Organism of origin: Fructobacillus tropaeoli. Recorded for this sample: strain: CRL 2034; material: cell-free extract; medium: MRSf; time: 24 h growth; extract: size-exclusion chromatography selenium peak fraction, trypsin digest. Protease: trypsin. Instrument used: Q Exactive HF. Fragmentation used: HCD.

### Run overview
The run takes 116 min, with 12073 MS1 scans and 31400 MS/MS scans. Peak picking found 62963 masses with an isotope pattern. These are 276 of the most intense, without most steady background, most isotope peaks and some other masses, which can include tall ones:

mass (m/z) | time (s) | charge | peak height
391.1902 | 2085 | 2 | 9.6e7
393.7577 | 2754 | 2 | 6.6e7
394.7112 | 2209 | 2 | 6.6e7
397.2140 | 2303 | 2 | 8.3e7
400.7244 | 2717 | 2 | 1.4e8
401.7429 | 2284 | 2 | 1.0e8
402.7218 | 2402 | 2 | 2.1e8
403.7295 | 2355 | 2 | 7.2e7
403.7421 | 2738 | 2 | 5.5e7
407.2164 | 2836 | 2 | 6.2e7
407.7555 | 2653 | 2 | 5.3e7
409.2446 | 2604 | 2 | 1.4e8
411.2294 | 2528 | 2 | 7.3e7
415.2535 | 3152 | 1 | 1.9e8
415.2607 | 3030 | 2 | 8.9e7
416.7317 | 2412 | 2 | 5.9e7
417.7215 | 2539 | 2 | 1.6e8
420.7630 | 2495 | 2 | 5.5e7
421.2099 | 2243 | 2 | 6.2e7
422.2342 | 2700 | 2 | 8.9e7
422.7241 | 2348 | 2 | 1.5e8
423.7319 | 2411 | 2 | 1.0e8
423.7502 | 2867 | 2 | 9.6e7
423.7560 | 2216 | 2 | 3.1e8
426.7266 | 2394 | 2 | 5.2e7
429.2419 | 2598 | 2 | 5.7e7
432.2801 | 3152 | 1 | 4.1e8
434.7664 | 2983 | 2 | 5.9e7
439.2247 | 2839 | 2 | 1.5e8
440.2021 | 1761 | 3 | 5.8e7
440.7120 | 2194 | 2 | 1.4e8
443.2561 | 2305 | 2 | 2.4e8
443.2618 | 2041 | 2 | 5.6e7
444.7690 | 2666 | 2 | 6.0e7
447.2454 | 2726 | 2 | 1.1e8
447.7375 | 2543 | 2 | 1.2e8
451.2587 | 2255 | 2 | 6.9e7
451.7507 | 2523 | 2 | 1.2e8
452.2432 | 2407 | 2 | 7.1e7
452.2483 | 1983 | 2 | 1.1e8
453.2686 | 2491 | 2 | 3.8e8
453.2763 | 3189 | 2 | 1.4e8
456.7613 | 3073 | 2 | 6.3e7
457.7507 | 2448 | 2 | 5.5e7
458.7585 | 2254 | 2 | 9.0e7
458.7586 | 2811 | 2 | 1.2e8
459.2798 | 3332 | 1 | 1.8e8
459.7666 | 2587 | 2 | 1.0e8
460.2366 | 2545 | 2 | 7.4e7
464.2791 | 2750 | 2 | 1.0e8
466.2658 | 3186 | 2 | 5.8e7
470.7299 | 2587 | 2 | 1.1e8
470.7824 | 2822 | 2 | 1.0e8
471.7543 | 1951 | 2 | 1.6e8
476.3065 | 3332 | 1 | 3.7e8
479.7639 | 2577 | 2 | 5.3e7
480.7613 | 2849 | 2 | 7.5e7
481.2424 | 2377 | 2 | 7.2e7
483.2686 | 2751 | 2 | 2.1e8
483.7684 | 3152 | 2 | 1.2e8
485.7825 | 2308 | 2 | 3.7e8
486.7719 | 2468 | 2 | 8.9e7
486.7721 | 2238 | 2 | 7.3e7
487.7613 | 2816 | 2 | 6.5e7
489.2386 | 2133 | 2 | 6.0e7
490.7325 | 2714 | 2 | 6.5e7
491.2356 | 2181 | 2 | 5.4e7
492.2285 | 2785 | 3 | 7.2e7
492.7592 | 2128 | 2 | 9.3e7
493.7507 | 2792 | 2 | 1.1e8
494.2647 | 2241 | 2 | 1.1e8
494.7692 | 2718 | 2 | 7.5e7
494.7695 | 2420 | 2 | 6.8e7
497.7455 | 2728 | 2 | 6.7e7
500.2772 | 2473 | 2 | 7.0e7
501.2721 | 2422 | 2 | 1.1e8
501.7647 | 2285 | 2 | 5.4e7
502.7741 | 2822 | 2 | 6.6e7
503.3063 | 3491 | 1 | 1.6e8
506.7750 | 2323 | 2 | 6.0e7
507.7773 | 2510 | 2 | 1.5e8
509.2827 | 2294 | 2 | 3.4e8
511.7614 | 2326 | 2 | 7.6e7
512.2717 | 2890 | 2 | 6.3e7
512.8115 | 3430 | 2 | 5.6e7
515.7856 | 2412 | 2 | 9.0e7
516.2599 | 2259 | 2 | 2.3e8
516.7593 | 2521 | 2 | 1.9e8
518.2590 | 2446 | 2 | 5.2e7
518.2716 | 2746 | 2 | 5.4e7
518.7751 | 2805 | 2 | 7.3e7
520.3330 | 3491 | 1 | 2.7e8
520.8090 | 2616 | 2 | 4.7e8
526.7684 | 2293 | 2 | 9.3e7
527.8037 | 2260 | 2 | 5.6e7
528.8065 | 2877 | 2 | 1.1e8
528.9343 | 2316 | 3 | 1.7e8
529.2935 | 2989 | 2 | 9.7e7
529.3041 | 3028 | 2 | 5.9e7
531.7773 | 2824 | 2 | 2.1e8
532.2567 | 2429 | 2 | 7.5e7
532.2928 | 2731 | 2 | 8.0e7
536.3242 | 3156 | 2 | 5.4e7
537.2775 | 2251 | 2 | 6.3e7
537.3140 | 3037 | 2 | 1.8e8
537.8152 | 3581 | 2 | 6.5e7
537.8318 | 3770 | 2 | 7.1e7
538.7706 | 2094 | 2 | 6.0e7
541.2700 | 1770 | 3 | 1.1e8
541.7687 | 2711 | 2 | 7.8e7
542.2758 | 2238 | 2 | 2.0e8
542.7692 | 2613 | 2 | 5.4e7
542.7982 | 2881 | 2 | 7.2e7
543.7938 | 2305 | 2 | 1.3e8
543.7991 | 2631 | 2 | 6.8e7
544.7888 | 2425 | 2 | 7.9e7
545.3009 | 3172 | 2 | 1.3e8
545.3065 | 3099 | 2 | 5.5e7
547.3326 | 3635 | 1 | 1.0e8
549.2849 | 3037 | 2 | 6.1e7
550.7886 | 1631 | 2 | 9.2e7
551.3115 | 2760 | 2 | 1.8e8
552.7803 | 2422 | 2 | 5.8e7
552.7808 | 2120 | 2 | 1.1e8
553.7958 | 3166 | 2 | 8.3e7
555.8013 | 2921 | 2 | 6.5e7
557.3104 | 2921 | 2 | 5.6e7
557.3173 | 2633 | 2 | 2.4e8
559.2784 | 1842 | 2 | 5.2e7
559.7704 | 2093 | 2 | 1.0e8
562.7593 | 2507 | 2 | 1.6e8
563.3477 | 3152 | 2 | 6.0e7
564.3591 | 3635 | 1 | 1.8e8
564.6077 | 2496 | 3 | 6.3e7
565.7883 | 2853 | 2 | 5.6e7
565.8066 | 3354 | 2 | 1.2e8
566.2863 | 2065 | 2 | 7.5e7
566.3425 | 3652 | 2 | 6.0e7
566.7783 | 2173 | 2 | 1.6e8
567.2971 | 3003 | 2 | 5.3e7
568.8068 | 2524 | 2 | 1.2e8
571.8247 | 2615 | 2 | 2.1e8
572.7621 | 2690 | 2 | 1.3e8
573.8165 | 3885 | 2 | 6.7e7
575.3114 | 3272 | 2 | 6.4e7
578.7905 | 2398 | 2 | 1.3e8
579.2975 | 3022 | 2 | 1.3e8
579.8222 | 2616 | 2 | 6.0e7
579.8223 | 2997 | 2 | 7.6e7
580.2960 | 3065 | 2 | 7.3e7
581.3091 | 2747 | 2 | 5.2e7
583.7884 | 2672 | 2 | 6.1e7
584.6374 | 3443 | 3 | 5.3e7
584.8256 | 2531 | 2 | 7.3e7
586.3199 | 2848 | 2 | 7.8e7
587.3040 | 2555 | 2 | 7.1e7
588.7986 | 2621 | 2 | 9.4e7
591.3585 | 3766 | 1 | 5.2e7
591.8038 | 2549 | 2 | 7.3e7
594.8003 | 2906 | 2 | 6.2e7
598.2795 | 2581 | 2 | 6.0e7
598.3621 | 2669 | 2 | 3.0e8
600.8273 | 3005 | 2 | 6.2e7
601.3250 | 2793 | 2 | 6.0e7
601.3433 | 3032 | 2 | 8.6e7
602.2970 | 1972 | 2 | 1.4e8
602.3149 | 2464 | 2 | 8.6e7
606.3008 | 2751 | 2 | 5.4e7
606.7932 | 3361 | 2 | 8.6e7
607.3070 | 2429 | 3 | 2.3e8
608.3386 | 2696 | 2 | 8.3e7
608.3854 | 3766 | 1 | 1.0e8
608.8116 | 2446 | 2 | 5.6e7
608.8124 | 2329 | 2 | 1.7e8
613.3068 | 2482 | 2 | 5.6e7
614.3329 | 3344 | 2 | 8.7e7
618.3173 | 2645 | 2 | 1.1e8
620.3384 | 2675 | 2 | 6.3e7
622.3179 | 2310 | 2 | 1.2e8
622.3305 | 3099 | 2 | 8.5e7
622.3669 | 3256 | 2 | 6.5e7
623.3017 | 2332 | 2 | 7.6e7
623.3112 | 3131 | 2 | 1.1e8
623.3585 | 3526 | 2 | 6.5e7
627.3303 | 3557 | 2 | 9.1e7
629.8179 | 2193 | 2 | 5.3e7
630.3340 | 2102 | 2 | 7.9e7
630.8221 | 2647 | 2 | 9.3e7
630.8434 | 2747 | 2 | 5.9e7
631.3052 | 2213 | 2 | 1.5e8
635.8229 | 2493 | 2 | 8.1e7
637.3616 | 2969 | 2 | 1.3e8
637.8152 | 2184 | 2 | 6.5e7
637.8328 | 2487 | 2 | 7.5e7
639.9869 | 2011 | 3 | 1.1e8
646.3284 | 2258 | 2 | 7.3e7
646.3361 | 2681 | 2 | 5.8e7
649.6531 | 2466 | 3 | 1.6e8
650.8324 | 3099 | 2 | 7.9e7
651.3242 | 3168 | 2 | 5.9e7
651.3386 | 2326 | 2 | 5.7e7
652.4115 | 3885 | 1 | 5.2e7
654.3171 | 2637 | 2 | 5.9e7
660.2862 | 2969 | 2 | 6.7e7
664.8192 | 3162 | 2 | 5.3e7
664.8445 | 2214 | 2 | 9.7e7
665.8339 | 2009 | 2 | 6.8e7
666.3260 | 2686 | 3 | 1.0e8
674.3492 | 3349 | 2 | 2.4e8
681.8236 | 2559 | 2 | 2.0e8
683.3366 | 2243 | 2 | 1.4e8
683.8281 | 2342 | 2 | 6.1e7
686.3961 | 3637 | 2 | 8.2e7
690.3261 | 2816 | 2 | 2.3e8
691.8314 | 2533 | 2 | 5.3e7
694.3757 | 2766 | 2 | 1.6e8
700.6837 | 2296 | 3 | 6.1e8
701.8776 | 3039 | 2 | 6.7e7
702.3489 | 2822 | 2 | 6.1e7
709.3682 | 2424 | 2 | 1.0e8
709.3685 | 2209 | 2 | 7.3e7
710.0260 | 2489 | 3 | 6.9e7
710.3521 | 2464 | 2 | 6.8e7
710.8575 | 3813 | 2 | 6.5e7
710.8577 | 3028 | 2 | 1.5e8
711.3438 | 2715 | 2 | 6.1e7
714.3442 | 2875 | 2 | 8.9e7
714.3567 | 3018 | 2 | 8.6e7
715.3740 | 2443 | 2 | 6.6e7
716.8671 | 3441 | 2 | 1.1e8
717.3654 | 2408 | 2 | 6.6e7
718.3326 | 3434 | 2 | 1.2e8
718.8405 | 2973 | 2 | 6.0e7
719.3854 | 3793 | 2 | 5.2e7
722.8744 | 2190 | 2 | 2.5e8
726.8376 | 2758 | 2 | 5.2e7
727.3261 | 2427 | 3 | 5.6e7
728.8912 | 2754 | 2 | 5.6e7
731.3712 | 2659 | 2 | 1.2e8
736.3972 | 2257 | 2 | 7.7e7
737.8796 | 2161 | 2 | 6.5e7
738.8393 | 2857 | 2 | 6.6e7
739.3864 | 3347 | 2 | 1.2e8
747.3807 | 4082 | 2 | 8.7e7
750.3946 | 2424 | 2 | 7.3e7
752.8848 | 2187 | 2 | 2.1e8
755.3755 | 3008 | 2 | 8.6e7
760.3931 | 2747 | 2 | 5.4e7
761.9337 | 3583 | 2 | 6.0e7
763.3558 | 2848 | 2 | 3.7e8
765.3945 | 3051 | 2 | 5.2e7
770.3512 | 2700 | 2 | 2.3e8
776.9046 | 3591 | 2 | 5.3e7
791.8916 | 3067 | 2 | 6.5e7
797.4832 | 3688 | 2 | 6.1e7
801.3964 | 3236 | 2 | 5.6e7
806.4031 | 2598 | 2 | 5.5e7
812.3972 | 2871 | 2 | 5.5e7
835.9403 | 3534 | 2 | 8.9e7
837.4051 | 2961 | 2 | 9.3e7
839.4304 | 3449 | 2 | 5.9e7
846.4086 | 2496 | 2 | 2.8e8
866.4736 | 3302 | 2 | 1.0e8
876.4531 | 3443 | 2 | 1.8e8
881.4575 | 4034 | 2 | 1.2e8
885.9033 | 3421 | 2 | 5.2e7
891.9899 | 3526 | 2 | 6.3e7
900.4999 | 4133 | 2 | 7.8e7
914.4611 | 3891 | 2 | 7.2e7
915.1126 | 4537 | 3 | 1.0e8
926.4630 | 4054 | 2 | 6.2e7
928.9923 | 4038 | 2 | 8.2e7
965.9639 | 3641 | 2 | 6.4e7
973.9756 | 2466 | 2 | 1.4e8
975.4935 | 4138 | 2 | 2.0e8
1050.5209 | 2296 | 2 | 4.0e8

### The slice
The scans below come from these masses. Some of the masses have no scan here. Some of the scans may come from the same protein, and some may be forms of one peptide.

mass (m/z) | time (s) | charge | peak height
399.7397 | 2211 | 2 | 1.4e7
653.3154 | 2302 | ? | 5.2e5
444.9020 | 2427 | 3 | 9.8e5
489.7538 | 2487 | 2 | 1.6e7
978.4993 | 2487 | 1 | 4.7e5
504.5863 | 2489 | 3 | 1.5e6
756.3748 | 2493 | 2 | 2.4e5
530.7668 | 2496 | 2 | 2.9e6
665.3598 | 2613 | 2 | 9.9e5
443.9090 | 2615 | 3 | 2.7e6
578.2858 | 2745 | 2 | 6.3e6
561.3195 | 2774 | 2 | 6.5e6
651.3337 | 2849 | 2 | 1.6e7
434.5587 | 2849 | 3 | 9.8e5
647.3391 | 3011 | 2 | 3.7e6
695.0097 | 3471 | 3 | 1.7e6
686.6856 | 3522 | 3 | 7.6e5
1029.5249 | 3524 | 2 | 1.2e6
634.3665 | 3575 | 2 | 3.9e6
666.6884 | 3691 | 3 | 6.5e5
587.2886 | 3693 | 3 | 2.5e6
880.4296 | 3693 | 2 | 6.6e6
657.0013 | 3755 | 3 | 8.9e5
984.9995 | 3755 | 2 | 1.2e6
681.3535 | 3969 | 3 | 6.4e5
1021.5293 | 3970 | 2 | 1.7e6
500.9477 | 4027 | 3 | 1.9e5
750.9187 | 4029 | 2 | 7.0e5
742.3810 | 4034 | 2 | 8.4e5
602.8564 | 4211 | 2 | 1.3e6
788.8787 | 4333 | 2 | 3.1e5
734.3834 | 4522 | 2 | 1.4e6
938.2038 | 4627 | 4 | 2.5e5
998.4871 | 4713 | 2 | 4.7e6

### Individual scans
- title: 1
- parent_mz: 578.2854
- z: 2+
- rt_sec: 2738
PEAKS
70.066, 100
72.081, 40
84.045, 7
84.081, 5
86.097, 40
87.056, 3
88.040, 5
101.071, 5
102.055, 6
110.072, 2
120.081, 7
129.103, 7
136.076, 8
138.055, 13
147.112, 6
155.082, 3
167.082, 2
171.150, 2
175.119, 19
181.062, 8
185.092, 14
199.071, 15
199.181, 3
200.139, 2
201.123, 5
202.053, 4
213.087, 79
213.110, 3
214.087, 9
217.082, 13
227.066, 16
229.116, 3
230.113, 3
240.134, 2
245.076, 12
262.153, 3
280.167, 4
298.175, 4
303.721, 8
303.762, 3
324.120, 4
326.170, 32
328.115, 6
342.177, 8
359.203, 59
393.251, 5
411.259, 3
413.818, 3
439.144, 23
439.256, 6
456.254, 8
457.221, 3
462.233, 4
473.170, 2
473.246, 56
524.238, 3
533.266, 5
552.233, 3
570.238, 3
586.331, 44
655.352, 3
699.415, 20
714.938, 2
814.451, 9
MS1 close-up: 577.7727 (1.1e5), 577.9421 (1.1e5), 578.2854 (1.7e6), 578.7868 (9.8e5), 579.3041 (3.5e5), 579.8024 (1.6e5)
Hits:
1) EDPDLLNPSR (99%)
From: Signal recognition particle protein (ffh, A0A3F3H1Y3)
Peaks accounted for: 70.07 imm(P), 213.09 internal DP, 359.20 y3, 473.25 y4, 586.33 y5, 86.10 imm(L/I), 326.17 internal PDL, 439.14 b4-H2O, 699.42 y6, 175.12 y1, 227.07 b2-H2O, 185.09 internal PS, 217.08 a2, 245.08 b2, 456.25 y8++, 342.18 y3-NH3, 84.05 imm(E-H2O), 328.12 internal DPD, 102.06 a1, 439.26 internal PDLL, 201.12 internal DL-CO, 88.04 imm(D), 324.12 b3-H2O, 552.23 b5-H2O, 570.24 b5, 87.06 imm(N), 229.12 internal DL, 262.15 y2, 167.08 internal PS-H2O

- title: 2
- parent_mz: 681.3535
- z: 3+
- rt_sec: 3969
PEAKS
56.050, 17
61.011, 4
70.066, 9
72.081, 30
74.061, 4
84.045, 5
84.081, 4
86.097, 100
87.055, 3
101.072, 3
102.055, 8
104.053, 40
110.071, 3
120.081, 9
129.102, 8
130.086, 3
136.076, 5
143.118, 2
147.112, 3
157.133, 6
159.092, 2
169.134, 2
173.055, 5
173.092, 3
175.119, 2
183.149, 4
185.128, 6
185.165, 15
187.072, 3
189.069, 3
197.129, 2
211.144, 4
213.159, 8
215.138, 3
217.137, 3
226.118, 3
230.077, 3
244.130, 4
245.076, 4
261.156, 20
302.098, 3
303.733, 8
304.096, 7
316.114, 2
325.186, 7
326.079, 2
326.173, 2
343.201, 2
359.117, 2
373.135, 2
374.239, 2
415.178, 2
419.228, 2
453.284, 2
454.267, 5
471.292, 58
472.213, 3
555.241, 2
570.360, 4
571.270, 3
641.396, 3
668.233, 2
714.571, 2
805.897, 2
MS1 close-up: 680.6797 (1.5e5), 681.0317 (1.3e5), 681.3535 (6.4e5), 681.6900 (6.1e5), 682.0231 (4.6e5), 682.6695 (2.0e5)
Hits:
1) IVNDELTALMGDEAVPLNK (90%)
From: Signal recognition particle protein (ffh, A0A3F3H1Y3)
Peaks accounted for: 86.10 imm(L/I), 471.29 y4, 104.05 imm(M), 72.08 imm(V), 261.16 y2, 185.17 a2, 70.07 imm(P), 129.10 y1-H2O, 102.06 imm(E), 213.16 b2, 325.19 internal PLN, 304.10 internal MGD, 157.13 internal AL-CO, 185.13 internal AL, 173.06 internal GD, 84.05 imm(E-H2O), 454.27 y4-NH3, 84.08 imm(K-NH3), 245.08 internal DE, 211.14 internal PL, 183.15 internal PL-CO, 244.13 y2-NH3, 74.06 y1++, 570.36 y5, 641.40 y6, 302.10 internal GDE, 147.11 y1, 189.07 internal MG, 215.14 internal LT, 130.09 y1-NH3, 230.08 internal ND, 173.09 internal TA, 571.27 b5, 87.06 imm(N), 374.24 y3, 453.28 y4-H2O, 373.14 internal GDEA, 169.13 internal VP-CO, 359.12 internal NDE, 197.13 internal VP, 316.11 internal DEA, 415.18 internal DEAV

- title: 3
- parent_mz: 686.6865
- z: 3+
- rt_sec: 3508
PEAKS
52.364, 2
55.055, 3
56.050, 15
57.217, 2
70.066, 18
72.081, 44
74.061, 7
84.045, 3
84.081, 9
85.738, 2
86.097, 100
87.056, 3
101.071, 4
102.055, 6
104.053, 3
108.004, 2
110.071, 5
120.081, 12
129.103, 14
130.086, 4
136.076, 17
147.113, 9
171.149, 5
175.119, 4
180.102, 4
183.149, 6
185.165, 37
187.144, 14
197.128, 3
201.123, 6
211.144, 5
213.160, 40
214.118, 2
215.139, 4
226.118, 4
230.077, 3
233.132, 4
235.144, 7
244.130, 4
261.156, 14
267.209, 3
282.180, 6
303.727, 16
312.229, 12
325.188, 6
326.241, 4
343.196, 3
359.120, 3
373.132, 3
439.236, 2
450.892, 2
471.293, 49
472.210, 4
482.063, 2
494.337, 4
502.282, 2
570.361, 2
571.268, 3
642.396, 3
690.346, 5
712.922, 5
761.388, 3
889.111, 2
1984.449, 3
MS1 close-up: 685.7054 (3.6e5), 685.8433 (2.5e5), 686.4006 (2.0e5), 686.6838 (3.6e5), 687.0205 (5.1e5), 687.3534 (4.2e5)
Against scan 2, this peptide measures about 16.00 Da heavier. The peaks in common include scan 2's b2, b5, y1, y1++, y2, y4 and y5.
Hits:
1) IVNDELTALM(+15.99)GDEAVPLNK (90%)
From: Signal recognition particle protein (ffh, A0A3F3H1Y3)
Peaks accounted for: 86.10 imm(L/I), 471.29 y4, 72.08 imm(V), 213.16 b2, 185.17 a2, 70.07 imm(P), 261.16 y2, 187.14 internal LT-CO, 129.10 y1-H2O, 84.08 imm(K-NH3), 147.11 y1, 74.06 y1++, 325.19 internal PLN, 183.15 internal PL-CO, 102.06 imm(E), 211.14 internal PL, 215.14 internal LT, 244.13 y2-NH3, 130.09 y1-NH3, 230.08 internal ND, 359.12 internal NDE, 373.13 internal GDEA, 197.13 internal VP, 87.06 imm(N), 104.05 imm(M), 571.27 b5, 84.05 imm(E-H2O), 214.12 internal VN, 570.36 y5

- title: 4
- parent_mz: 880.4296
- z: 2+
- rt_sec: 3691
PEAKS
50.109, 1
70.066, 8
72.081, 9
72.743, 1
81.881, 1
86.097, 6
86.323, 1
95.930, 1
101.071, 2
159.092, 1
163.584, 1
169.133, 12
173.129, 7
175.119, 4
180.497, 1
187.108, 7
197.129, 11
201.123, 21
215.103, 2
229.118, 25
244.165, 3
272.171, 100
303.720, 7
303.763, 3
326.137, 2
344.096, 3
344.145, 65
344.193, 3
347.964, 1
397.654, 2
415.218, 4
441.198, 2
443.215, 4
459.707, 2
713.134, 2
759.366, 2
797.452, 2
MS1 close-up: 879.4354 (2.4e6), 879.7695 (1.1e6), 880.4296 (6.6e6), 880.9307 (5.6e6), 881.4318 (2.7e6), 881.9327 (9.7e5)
Hits:
1) DLDVPVFSQGTDVDPR (90%)
From: Signal recognition particle protein (ffh, A0A3F3H1Y3)
Peaks accounted for: 272.17 y2, 344.15 b3, 229.12 b2, 201.12 a2, 169.13 internal VP-CO, 197.13 internal VP, 72.08 imm(V), 70.07 imm(P), 187.11 internal DV-CO, 86.10 imm(L/I), 415.22 a4, 175.12 y1, 443.22 b4, 326.14 b3-H2O, 101.07 imm(Q), 215.10 internal DV, 759.37 y7

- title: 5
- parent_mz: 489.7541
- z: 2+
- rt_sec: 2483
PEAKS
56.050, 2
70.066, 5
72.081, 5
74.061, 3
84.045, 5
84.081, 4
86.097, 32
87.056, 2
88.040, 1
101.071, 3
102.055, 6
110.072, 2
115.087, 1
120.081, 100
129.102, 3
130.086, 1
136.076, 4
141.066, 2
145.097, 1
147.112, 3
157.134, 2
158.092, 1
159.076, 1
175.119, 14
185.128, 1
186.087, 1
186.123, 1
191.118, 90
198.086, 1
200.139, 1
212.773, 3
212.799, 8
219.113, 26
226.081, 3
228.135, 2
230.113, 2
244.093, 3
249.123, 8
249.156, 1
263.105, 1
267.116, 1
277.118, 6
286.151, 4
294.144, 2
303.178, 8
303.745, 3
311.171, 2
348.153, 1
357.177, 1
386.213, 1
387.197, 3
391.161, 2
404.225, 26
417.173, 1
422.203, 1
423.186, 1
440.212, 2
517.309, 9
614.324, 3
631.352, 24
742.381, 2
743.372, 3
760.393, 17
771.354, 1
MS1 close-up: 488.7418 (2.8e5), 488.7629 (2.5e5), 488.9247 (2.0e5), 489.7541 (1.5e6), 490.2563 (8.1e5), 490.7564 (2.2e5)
Hits:
1) AFENLTQR (99%)
From: Signal recognition particle protein (ffh, A0A3F3H1Y3)
Peaks accounted for: 120.08 imm(F), 191.12 a2, 86.10 imm(L/I), 219.11 b2, 404.23 y3, 631.35 y5, 760.39 y6, 175.12 y1, 517.31 y4, 303.18 y2, 249.12 internal FE-CO, 102.06 imm(E), 277.12 internal FE, 84.05 imm(E-H2O), 286.15 y2-NH3, 244.09 internal EN, 226.08 internal EN-H2O, 387.20 y3-NH3, 743.37 y6-NH3, 614.32 y5-NH3, 101.07 imm(Q), 74.06 imm(T), 230.11 internal TQ, 742.38 y6-H2O, 228.14 internal NL, 87.06 imm(N), 391.16 internal FEN, 348.15 b3, 386.21 y3-H2O, 200.14 internal NL-CO, 357.18 internal ENL, 158.09 y1-NH3

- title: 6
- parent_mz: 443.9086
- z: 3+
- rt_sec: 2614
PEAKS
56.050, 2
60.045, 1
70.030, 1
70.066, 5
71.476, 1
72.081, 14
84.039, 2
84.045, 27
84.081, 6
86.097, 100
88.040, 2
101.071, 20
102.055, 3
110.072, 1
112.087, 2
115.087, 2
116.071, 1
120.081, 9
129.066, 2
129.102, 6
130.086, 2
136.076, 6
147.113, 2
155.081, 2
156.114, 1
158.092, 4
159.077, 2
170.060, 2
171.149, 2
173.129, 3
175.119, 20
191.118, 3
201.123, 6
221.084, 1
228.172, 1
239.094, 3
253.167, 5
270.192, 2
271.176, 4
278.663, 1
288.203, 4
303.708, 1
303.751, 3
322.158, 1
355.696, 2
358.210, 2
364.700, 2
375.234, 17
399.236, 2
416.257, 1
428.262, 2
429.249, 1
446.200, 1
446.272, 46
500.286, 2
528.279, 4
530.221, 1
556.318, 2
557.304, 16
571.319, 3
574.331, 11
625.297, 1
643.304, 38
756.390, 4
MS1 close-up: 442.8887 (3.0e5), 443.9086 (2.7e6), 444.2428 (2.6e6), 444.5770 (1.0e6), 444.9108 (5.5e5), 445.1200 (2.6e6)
Hits:
1) IREEDLQASLR (99%)
From: Signal recognition particle protein (ffh, A0A3F3H1Y3)
Peaks accounted for: 86.10 imm(L/I), 446.27 y4, 643.30 b5, 84.05 imm(E-H2O), 101.07 imm(Q), 175.12 y1, 375.23 y3, 557.30 y5-NH3, 574.33 y5, 201.12 internal SL, 253.17 b2-NH3, 158.09 y1-NH3, 271.18 y2-NH3, 288.20 y2, 756.39 b6, 528.28 b4, 191.12 b3-H2O++, 173.13 internal SL-CO, 102.06 imm(E), 270.19 b2, 88.04 imm(D), 358.21 y3-NH3, 112.09 imm(R-NH3), 500.29 a4, 399.24 b3, 556.32 y5-H2O, 428.26 y4-H2O, 159.08 internal AS, 530.22 internal REED, 429.25 y4-NH3, 322.16 b5++, 60.05 imm(S), 278.66 y5-H2O++, 625.30 b5-H2O

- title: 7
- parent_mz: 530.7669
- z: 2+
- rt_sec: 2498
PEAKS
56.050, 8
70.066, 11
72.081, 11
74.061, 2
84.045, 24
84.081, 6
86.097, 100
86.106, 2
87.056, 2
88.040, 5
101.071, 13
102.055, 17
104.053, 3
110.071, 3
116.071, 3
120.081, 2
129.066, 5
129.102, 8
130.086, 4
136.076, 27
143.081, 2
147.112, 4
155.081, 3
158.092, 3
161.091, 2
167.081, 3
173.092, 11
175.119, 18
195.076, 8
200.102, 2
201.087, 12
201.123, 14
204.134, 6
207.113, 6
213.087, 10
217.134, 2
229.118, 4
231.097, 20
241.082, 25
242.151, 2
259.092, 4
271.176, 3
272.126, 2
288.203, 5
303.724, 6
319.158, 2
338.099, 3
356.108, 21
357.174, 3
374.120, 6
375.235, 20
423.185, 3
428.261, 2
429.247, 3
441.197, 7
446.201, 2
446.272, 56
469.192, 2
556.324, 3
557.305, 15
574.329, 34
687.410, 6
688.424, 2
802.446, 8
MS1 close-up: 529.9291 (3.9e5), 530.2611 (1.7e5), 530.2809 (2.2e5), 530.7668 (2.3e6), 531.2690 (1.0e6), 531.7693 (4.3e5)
Compared with scan 6, this peptide measures about 269.18 Da lighter. Recurring here: scan 6's y1, y2, y3, y4 and y5. Moved by the same mass: that scan's b4 to 259.09 (b2 here), b5 to 374.12 (b3 here).
Hits:
1) EEDLQASLR (99%)
From: Signal recognition particle protein (ffh, A0A3F3H1Y3)
Peaks accounted for: 86.10 imm(L/I), 446.27 y4, 574.33 y5, 241.08 b2-H2O, 84.05 imm(E-H2O), 356.11 b3-H2O, 375.24 y3, 231.10 a2, 175.12 y1, 102.06 a1, 557.31 y5-NH3, 201.12 internal SL, 101.07 imm(Q), 802.45 y7, 687.41 y6, 374.12 b3, 288.20 y2, 88.04 imm(D), 229.12 internal DL, 259.09 b2, 158.09 y1-NH3, 271.18 y2-NH3, 556.32 y5-H2O, 357.17 internal DLQ, 429.25 y4-NH3, 242.15 internal LQ, 200.10 internal QA, 428.26 y4-H2O, 469.19 b4-H2O

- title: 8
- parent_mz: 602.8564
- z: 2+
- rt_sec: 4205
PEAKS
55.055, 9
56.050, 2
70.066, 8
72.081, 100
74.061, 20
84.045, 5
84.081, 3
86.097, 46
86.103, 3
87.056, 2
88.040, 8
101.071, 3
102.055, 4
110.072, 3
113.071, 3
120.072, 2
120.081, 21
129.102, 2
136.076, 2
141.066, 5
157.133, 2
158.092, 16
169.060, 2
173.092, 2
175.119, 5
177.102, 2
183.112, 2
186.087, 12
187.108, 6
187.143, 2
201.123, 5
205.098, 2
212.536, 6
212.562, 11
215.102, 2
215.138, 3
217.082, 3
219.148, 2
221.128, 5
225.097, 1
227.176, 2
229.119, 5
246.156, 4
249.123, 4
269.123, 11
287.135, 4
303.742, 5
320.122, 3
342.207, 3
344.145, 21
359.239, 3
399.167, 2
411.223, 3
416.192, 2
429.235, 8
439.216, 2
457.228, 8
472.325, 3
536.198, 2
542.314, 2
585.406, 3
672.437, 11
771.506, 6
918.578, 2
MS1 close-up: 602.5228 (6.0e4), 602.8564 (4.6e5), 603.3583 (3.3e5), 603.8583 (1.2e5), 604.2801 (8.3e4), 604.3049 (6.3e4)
Hits:
1) NATFVSLLLAR (99%)
From: GT2 family (WcaE) (R53137_KAKDMLNK_00479, A0ABN9YQT5)
Peaks accounted for: 72.08 imm(V), 86.10 imm(L/I), 120.08 imm(F), 74.06 imm(T), 158.09 a2, 186.09 b2, 269.12 b3-H2O, 672.44 y6, 771.51 y7, 187.11 internal VS, 221.13 internal TF-CO, 175.12 y1, 201.12 internal SL, 246.16 y2, 287.14 b3, 249.12 internal TF, 472.33 y4, 359.24 y3, 585.41 y5, 227.18 internal LL, 87.06 a1, 416.19 b4-H2O, 918.58 y8, 169.06 b2-NH3, 183.11 internal SL-H2O, 173.09 internal AT

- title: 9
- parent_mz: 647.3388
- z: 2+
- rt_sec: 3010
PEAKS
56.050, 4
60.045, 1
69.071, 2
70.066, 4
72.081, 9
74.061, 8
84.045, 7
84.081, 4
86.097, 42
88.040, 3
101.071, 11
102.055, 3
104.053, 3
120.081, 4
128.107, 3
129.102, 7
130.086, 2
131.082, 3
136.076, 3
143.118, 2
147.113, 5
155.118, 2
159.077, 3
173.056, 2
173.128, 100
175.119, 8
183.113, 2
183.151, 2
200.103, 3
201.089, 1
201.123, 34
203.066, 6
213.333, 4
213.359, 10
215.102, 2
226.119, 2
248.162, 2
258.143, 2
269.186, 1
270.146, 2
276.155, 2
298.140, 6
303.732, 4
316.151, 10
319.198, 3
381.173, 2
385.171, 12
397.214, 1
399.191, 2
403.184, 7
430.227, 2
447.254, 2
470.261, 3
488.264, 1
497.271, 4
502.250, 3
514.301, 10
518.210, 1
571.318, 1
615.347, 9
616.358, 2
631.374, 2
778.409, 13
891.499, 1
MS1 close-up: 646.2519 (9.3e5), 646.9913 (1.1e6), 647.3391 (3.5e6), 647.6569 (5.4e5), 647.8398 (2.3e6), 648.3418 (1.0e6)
Hits: unidentified

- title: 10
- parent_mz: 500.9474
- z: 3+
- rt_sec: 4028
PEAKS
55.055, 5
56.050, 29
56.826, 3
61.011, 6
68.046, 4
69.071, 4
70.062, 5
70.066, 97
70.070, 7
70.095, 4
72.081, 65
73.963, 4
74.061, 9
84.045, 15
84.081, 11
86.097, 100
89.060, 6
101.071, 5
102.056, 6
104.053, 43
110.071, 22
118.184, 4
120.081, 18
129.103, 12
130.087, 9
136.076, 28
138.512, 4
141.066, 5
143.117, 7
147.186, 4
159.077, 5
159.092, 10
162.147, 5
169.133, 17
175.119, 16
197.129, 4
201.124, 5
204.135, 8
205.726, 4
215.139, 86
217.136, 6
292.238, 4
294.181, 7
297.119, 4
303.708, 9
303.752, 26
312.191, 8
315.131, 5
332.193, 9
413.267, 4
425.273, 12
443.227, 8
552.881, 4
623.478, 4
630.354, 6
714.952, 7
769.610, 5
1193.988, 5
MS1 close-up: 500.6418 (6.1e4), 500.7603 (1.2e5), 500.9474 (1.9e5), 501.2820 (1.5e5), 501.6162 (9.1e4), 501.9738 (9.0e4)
Hits:
1) IPTIIMMAGLQGAGK (90%)
From: Signal recognition particle protein (ffh, A0A3F3H1Y3)
Peaks accounted for: 86.10 imm(L/I), 70.07 imm(P), 104.05 imm(M), 84.05 imm(Q-NH3), 425.27 b4, 129.10 y1-H2O, 84.08 imm(K-NH3), 332.19 y4, 74.06 y1++, 130.09 y1-NH3, 312.19 b3, 443.23 y5-NH3, 204.14 y2, 294.18 b3-H2O, 630.35 y7, 101.07 imm(Q)

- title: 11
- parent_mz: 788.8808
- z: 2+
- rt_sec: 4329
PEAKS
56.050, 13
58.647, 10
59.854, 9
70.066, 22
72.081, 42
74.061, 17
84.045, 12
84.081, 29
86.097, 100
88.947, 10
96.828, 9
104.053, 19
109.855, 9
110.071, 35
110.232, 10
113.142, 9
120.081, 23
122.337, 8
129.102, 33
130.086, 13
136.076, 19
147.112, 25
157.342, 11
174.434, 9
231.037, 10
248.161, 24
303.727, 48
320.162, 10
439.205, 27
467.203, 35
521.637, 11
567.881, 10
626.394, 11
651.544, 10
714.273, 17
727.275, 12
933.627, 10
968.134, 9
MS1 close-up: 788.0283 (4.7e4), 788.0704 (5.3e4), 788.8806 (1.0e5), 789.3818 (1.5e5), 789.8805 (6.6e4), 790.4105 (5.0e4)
Hits:
1) (-17.03)-QFAHMEAIISSMTK (90%)
From: Signal recognition particle protein (ffh, A0A3F3H1Y3)
Peaks accounted for: 86.10 imm(L/I), 110.07 imm(H), 467.20 b4, 129.10 y1-H2O, 84.08 imm(K-NH3), 147.11 y1, 248.16 y2, 120.08 imm(F), 104.05 imm(M), 74.06 imm(T), 130.09 y1-NH3, 727.28 b6, 84.05 a1

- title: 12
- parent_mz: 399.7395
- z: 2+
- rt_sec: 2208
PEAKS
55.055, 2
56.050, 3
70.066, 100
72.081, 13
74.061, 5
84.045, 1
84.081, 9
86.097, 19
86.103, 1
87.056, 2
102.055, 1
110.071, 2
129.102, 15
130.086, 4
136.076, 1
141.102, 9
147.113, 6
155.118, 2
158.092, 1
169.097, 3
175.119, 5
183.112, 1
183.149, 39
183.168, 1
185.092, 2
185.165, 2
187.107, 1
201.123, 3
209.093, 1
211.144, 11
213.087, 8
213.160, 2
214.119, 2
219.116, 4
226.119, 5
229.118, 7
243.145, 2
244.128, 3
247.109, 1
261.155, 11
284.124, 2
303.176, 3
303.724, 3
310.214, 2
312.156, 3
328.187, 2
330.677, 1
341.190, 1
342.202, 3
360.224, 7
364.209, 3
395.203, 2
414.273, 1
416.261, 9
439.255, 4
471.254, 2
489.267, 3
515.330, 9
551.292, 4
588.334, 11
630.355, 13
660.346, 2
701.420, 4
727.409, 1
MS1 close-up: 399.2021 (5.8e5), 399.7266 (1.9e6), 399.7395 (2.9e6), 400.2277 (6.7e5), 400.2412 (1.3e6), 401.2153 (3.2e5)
Hits:
1) PIVEVNK (99%)
From: Signal recognition particle protein (ffh, A0A3F3H1Y3)
Peaks accounted for: 70.07 imm(P), 183.15 a2, 86.10 imm(L/I), 129.10 y1-H2O, 72.08 imm(V), 261.16 y2, 588.33 y5, 211.14 b2, 84.08 imm(K-NH3), 229.12 internal VE, 360.22 y3, 147.11 y1, 439.26 b4, 130.09 y1-NH3, 701.42 y6, 244.13 y2-NH3, 342.20 internal IVE, 201.12 internal VE-CO, 489.27 y4, 185.17 internal IV-CO, 213.16 internal IV, 310.21 b3, 328.19 internal VEV, 87.06 imm(N), 243.15 y2-H2O, 214.12 internal VN, 471.25 y4-H2O, 102.06 imm(E), 84.05 imm(E-H2O)

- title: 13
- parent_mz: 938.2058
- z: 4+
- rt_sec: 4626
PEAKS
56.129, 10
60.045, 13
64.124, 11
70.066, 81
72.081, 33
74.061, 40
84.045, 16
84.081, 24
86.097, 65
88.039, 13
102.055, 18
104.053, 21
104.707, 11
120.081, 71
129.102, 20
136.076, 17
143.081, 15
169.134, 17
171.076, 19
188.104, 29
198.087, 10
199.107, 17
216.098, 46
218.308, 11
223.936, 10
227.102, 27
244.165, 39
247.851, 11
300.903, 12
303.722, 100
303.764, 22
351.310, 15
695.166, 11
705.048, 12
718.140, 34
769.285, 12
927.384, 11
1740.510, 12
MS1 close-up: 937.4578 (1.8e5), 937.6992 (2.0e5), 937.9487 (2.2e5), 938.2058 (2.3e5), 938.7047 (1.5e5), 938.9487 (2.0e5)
Hits: unknown

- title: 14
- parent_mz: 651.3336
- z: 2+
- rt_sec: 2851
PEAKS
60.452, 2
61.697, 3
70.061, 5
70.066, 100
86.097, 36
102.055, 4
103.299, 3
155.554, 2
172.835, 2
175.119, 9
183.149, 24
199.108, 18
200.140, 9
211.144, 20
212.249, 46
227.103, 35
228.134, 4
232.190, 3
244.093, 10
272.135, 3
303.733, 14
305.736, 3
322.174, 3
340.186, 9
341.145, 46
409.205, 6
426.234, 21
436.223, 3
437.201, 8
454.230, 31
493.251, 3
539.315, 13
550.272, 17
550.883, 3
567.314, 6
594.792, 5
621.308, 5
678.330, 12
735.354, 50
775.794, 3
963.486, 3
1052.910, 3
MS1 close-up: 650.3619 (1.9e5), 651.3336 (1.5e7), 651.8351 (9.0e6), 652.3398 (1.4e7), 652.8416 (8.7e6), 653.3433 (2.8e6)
Hits:
1) LPENIGGAGGFNR (99%)
From: GT2 family (WcaE) (R53137_KAKDMLNK_00479, A0ABN9YQT5)
Peaks accounted for: 70.07 imm(P), 735.35 y8, 341.15 internal PEN, 86.10 imm(L/I), 227.10 internal PE, 454.23 b4, 183.15 a2, 426.23 a4, 211.14 b2, 199.11 internal PE-CO, 550.27 y5, 539.32 a5, 678.33 y7, 244.09 internal EN, 175.12 y1, 200.14 internal NI-CO, 340.19 b3, 437.20 b4-NH3, 567.31 b5, 621.31 y6, 594.79 y12++, 228.13 internal NI, 102.06 imm(E), 493.25 y4, 322.17 b3-H2O, 272.14 y2-NH3

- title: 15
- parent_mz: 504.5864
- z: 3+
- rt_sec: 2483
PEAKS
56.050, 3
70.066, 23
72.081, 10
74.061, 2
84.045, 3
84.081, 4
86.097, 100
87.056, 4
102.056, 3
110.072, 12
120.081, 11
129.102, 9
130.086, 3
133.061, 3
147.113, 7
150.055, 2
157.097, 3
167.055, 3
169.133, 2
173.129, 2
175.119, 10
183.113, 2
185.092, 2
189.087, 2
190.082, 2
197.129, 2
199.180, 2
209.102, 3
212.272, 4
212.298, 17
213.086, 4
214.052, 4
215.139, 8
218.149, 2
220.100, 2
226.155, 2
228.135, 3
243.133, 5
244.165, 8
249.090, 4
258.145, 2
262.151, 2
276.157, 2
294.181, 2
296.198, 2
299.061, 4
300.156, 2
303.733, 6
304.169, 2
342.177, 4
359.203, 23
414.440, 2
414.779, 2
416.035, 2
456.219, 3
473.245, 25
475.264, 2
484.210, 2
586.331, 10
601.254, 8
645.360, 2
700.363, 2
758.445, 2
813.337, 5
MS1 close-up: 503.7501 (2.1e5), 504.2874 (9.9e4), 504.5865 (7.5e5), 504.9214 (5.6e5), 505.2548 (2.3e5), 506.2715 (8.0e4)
Compared with scan 1, this peptide measures about 356.18 Da heavier. Recurring here: scan 1's y1, y2, y3, y4 and y5. Shifted by that mass: scan 1's b2 to 601.25 (b5 here).
Hits:
1) AEREDPDLLNPSR (99%)
From: Signal recognition particle protein (ffh, A0A3F3H1Y3)
Peaks accounted for: 86.10 imm(L/I), 473.25 y4, 70.07 imm(P), 359.20 y3, 175.12 y1, 586.33 y5, 601.25 b5, 813.34 b7, 342.18 y3-NH3, 213.09 internal DP, 87.06 imm(N), 456.22 y4-NH3, 102.06 imm(E), 228.14 internal LN, 84.05 imm(E-H2O), 157.10 internal PS-CO, 185.09 internal PS, 262.15 y2

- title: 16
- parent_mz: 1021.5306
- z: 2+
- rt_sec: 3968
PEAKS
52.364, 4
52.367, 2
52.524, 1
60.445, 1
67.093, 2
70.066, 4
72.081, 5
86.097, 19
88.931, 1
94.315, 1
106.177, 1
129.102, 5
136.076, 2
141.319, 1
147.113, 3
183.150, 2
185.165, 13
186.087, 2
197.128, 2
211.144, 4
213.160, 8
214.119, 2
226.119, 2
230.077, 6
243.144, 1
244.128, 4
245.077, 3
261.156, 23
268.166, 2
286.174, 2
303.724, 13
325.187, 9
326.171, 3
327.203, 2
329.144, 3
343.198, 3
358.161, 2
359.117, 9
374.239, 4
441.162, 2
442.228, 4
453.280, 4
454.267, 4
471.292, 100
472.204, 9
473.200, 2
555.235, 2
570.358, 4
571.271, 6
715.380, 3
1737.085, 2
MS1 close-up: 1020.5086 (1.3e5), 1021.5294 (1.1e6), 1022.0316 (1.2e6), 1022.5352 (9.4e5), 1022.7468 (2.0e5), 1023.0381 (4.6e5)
The same neutral mass as scan 2, in a different charge state and at about the same time. Recurring here: scan 2's b2, b5, y1, y2, y3, y4 and y5.
Hits:
1) IVNDELTALMGDEAVPLNK (99%)
From: Signal recognition particle protein (ffh, A0A3F3H1Y3)
Peaks accounted for: 471.29 y4, 261.16 y2, 86.10 imm(L/I), 185.17 a2, 359.12 internal NDE, 472.20 internal NDEL, 325.19 internal PLN, 213.16 b2, 571.27 b5, 230.08 internal ND, 72.08 imm(V), 129.10 y1-H2O, 374.24 y3, 454.27 y4-NH3, 70.07 imm(P), 211.14 internal PL, 442.23 b4, 244.13 y2-NH3, 570.36 y5, 453.28 y4-H2O, 245.08 internal DE, 329.14 internal VND, 147.11 y1, 286.17 internal LTA, 183.15 internal PL-CO, 327.20 b3, 358.16 internal DEL, 214.12 internal VN, 197.13 internal VP, 268.17 internal AVP, 243.14 y2-H2O

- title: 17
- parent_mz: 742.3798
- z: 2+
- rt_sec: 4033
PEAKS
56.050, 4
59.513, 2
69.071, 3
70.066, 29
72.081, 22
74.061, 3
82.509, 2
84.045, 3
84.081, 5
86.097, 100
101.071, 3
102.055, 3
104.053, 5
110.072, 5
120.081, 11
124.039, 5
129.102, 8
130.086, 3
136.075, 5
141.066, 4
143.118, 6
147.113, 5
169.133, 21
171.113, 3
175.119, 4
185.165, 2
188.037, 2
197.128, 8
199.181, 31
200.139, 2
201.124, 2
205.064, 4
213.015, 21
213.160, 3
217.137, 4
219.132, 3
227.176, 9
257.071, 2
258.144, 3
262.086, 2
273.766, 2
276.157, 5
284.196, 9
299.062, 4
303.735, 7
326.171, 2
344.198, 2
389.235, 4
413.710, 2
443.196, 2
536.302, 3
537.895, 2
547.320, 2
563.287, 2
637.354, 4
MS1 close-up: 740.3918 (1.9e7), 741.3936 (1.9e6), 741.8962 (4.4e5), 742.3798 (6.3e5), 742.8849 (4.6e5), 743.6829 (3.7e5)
Hits:
1) ILGMGDM(+15.99)LTFIEK (60%)
2) ILGM(+15.99)GDMLTFIEK (35%)
Positional isomers that this scan does not fully resolve.
From: Signal recognition particle protein (ffh, A0A3F3H1Y3)
Peaks accounted for (best match): 86.10 imm(L/I), 199.18 a2, 120.08 imm(F), 284.20 b3, 227.18 b2, 129.10 y1-H2O, 143.12 internal LG-CO, 84.08 imm(K-NH3), 104.05 imm(M), 276.16 y2, 147.11 y1, 637.35 y5, 389.24 y3, 536.30 y4, 84.05 imm(E-H2O), 74.06 imm(T), 130.09 y1-NH3, 171.11 internal LG, 258.14 y2-H2O, 102.06 imm(E)

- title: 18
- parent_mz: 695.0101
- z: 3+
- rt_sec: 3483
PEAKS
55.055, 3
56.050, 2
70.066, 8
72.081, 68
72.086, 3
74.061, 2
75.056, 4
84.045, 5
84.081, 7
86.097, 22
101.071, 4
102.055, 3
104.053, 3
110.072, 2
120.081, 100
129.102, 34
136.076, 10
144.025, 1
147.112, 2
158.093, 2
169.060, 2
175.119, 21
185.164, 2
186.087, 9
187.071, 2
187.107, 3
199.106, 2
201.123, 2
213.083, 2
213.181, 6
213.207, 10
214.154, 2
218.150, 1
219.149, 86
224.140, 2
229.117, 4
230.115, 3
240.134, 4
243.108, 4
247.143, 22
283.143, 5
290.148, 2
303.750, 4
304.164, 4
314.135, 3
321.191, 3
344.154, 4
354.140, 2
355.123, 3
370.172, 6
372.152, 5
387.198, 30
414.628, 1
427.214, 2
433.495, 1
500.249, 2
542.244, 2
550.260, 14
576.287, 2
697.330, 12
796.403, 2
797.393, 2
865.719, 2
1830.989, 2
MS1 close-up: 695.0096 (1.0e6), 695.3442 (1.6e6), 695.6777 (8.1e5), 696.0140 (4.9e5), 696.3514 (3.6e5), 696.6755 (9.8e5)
Hits:
1) FVGQGEKPTDLDVFYPDR (90%)
From: Signal recognition particle protein (ffh, A0A3F3H1Y3)
Peaks accounted for: 120.08 imm(F), 219.15 a2, 72.08 imm(V), 387.20 y3, 86.10 imm(L/I), 247.14 b2, 175.12 y1, 550.26 y4, 697.33 y5, 136.08 imm(Y), 186.09 internal GQ, 70.07 imm(P), 84.08 imm(K-NH3), 370.17 y3-NH3, 84.05 imm(E-H2O), 372.15 internal GQGE, 101.07 imm(Q), 243.11 internal GQG, 304.16 b3, 229.12 internal DL, 314.14 internal PTD, 102.06 imm(E), 542.24 internal PTDLD, 74.06 imm(T), 796.40 y6, 199.11 internal PT, 169.06 internal GE-H2O, 158.09 y1-NH3, 187.07 internal GE, 201.12 internal DL-CO, 290.15 y2

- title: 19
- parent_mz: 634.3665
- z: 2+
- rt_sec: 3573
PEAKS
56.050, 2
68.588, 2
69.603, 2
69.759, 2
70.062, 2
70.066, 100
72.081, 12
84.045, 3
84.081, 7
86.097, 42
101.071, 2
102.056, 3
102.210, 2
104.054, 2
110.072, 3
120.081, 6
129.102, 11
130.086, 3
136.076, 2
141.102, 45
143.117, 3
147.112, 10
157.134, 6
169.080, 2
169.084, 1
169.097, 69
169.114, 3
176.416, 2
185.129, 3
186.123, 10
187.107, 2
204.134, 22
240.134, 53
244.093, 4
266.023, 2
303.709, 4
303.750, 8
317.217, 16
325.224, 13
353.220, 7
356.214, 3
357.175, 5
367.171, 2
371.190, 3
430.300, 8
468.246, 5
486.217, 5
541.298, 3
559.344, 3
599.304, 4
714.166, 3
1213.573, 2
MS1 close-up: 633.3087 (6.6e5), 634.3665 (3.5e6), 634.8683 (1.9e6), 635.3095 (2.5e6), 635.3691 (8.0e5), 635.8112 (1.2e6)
Hits:
1) PAAIDQLEILGK (99%)
From: Signal recognition particle protein (ffh, A0A3F3H1Y3)
Peaks accounted for: 70.07 imm(P), 169.10 b2, 240.13 b3, 141.10 a2, 86.10 imm(L/I), 204.13 y2, 317.22 y3, 325.22 a4, 129.10 y1-H2O, 147.11 y1, 186.12 y2-H2O, 430.30 y4, 84.08 imm(K-NH3), 353.22 b4, 157.13 internal AI-CO, 486.22 internal DQLE, 468.25 b5, 357.18 internal IDQ, 244.09 internal DQ, 130.09 y1-NH3, 84.05 imm(E-H2O), 559.34 y5, 102.06 imm(E), 185.13 internal AI, 371.19 internal QLE, 187.11 y2-NH3, 101.07 imm(Q)

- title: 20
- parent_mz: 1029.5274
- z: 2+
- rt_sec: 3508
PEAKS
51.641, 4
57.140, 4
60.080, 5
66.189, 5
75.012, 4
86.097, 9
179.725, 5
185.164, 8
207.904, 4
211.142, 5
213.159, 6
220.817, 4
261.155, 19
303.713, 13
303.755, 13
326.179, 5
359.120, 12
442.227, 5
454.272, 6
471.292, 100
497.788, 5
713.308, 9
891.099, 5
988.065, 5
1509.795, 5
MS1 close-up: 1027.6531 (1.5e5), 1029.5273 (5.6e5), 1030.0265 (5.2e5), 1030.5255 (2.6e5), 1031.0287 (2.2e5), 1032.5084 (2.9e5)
The same neutral mass as scan 3, in a different charge state and at about the same time. Shared peaks include scan 3's b2, y2 and y4.
Hits:
1) IVNDELTALM(+15.99)GDEAVPLNK (60%)
From: Signal recognition particle protein (ffh, A0A3F3H1Y3), if the peptide is right
Peaks accounted for: 471.29 y4, 261.16 y2, 359.12 internal NDE, 86.10 imm(L/I), 185.16 a2, 454.27 y4-NH3, 213.16 b2, 211.14 internal PL, 442.23 b4

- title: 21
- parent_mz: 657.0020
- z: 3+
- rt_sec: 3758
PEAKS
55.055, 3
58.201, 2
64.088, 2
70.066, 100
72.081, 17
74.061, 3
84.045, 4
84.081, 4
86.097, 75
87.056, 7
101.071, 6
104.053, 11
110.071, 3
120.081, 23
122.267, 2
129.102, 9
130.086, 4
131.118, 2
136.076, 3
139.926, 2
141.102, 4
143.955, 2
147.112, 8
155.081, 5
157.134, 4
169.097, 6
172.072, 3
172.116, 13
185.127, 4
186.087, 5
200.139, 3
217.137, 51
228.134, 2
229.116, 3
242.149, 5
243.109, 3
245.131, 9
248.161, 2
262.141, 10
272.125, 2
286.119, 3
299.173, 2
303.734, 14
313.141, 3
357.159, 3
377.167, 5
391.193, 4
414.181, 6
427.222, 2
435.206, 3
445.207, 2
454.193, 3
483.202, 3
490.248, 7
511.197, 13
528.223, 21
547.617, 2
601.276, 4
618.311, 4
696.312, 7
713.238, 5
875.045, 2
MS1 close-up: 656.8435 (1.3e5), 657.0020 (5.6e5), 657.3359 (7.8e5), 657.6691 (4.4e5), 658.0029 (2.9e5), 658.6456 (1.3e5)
Hits:
1) MIPGMAGNPALANLQIDDK (90%)
From: Signal recognition particle protein (ffh, A0A3F3H1Y3)
Peaks accounted for: 70.07 imm(P), 86.10 imm(L/I), 217.14 a2, 528.22 internal PGMAGN, 104.05 imm(M), 262.14 y2, 245.13 b2, 129.10 y1-H2O, 147.11 y1, 87.06 imm(N), 490.25 y4, 101.07 imm(Q), 414.18 internal PGMAG, 169.10 internal PA, 377.17 y3, 242.15 internal LQ, 155.08 internal PG, 186.09 internal AN, 601.28 b6, 157.13 internal AL-CO, 130.09 y1-NH3, 185.13 internal AL, 141.10 internal PA-CO, 84.05 imm(Q-NH3), 84.08 imm(K-NH3), 618.31 y5, 74.06 y1++, 286.12 internal PGM, 357.16 internal PGMA, 200.14 internal NL-CO, 243.11 internal AGN, 172.07 internal GN, 229.12 internal ID, 228.13 internal NL, 299.17 internal LAN

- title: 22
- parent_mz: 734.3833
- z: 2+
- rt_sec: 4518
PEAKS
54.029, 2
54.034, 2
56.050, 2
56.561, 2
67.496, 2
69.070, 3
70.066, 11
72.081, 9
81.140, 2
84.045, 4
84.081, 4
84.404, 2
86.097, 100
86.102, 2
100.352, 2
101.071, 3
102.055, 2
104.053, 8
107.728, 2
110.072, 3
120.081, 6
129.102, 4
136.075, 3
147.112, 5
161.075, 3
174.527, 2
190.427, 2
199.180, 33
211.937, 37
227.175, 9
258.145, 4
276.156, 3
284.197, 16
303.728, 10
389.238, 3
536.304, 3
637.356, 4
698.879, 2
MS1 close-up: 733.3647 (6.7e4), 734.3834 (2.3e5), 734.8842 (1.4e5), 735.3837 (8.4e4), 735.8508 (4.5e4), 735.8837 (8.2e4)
Hits:
1) ILGMGDMLTFIEK (99%)
From: Signal recognition particle protein (ffh, A0A3F3H1Y3)
Peaks accounted for: 86.10 imm(L/I), 199.18 a2, 284.20 b3, 227.18 b2, 104.05 imm(M), 120.08 imm(F), 147.11 y1, 84.08 imm(K-NH3), 129.10 y1-H2O, 637.36 y5, 84.05 imm(E-H2O), 258.15 y2-H2O, 389.24 y3, 536.30 y4, 276.16 y2, 102.06 imm(E)

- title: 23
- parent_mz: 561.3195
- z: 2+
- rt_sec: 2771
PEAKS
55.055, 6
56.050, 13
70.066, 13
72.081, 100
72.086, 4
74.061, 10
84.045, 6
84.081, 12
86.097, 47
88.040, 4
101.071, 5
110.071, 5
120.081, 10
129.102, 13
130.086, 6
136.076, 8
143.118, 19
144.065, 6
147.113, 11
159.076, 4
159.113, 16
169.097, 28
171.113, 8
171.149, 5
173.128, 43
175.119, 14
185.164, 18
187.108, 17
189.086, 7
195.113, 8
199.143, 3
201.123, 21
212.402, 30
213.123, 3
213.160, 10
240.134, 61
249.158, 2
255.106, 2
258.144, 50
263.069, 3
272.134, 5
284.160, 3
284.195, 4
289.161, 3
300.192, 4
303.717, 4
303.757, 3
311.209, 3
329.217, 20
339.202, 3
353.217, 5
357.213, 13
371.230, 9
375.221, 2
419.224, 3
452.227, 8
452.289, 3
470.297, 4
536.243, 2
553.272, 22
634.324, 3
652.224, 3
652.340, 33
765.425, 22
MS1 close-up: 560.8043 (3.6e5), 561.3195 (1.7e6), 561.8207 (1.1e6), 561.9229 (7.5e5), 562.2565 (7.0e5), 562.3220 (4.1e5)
Hits:
1) VSAVIVTYNR (99%)
From: GT2 family (WcaE) (R53137_KAKDMLNK_00479, A0ABN9YQT5)
Peaks accounted for: 72.08 imm(V), 240.13 b3-H2O, 258.14 b3, 86.10 imm(L/I), 173.13 internal VT-CO, 652.34 y5, 169.10 b2-H2O, 553.27 y4, 765.43 y6, 201.12 internal VT, 329.22 a4, 143.12 internal AV-CO, 185.16 internal VI-CO, 187.11 b2, 159.11 a2, 175.12 y1, 357.21 b4, 213.16 internal VI, 74.06 imm(T), 371.23 internal SAVI, 171.11 internal AV, 136.08 imm(Y), 452.23 y3, 272.13 y2-NH3, 470.30 b5, 159.08 internal SA, 284.20 internal AVI, 339.20 b4-H2O, 289.16 y2, 452.29 b5-H2O, 634.32 y5-H2O, 536.24 y4-NH3

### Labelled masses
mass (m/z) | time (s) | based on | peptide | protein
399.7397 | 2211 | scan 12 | PIVEVNK | ffh
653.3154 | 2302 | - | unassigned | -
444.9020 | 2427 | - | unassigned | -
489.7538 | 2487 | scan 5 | AFENLTQR | ffh
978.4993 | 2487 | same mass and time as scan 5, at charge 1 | AFENLTQR | ffh
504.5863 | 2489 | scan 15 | AEREDPDLLNPSR | ffh
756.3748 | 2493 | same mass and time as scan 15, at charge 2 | AEREDPDLLNPSR | ffh
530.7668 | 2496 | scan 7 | EEDLQASLR | ffh
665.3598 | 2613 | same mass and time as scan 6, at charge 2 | IREEDLQASLR | ffh
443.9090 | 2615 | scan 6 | IREEDLQASLR | ffh
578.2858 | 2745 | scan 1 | EDPDLLNPSR | ffh
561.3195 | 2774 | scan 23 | VSAVIVTYNR | GT2 family (WcaE) (A0ABN9YQT5)
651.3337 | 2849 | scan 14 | LPENIGGAGGFNR | GT2 family (WcaE) (A0ABN9YQT5)
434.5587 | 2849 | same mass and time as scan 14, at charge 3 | LPENIGGAGGFNR | GT2 family (WcaE) (A0ABN9YQT5)
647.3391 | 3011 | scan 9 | unassigned | -
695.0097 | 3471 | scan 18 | FVGQGEKPTDLDVFYPDR | ffh
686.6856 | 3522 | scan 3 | IVNDELTALM(+15.99)GDEAVPLNK | ffh
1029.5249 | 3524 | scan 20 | IVNDELTALM(+15.99)GDEAVPLNK (uncertain) | ffh, if the peptide is right
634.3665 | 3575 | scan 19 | PAAIDQLEILGK | ffh
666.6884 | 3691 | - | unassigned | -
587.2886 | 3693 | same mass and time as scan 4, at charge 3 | DLDVPVFSQGTDVDPR | ffh
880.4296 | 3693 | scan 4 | DLDVPVFSQGTDVDPR | ffh
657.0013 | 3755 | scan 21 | MIPGMAGNPALANLQIDDK | ffh
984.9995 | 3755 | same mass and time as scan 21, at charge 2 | MIPGMAGNPALANLQIDDK | ffh
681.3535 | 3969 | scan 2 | IVNDELTALMGDEAVPLNK | ffh
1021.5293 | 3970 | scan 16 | IVNDELTALMGDEAVPLNK | ffh
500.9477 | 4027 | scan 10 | IPTIIMMAGLQGAGK | ffh
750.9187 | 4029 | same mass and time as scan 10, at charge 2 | IPTIIMMAGLQGAGK | ffh
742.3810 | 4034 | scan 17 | ILGMGDM(+15.99)LTFIEK (site uncertain) | ffh
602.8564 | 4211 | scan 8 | NATFVSLLLAR | GT2 family (WcaE) (A0ABN9YQT5)
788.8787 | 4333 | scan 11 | (-17.03)-QFAHMEAIISSMTK | ffh
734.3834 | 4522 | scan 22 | ILGMGDMLTFIEK | ffh
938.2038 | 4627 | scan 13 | unassigned | -
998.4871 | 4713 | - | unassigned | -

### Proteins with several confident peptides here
- Scans 1, 2, 3, 4, 5, 6, 7, 10, 11, 12, 15, 16, 17, 18, 19, 21 and 22: 14 peptides of Signal recognition particle protein (ffh, A0A3F3H1Y3). These scans cover residues 11-18, 32-42, 87-105, 109-123, 152-179, 282-299, 304-316, 362-407 and 418-424 of its 500 residues. Scan 20 may belong here too.
- Scans 8, 14 and 23: 3 peptides of GT2 family (WcaE) (R53137_KAKDMLNK_00479, A0ABN9YQT5). These scans cover residues 7-16, 64-76 and 157-167 of its 301 residues.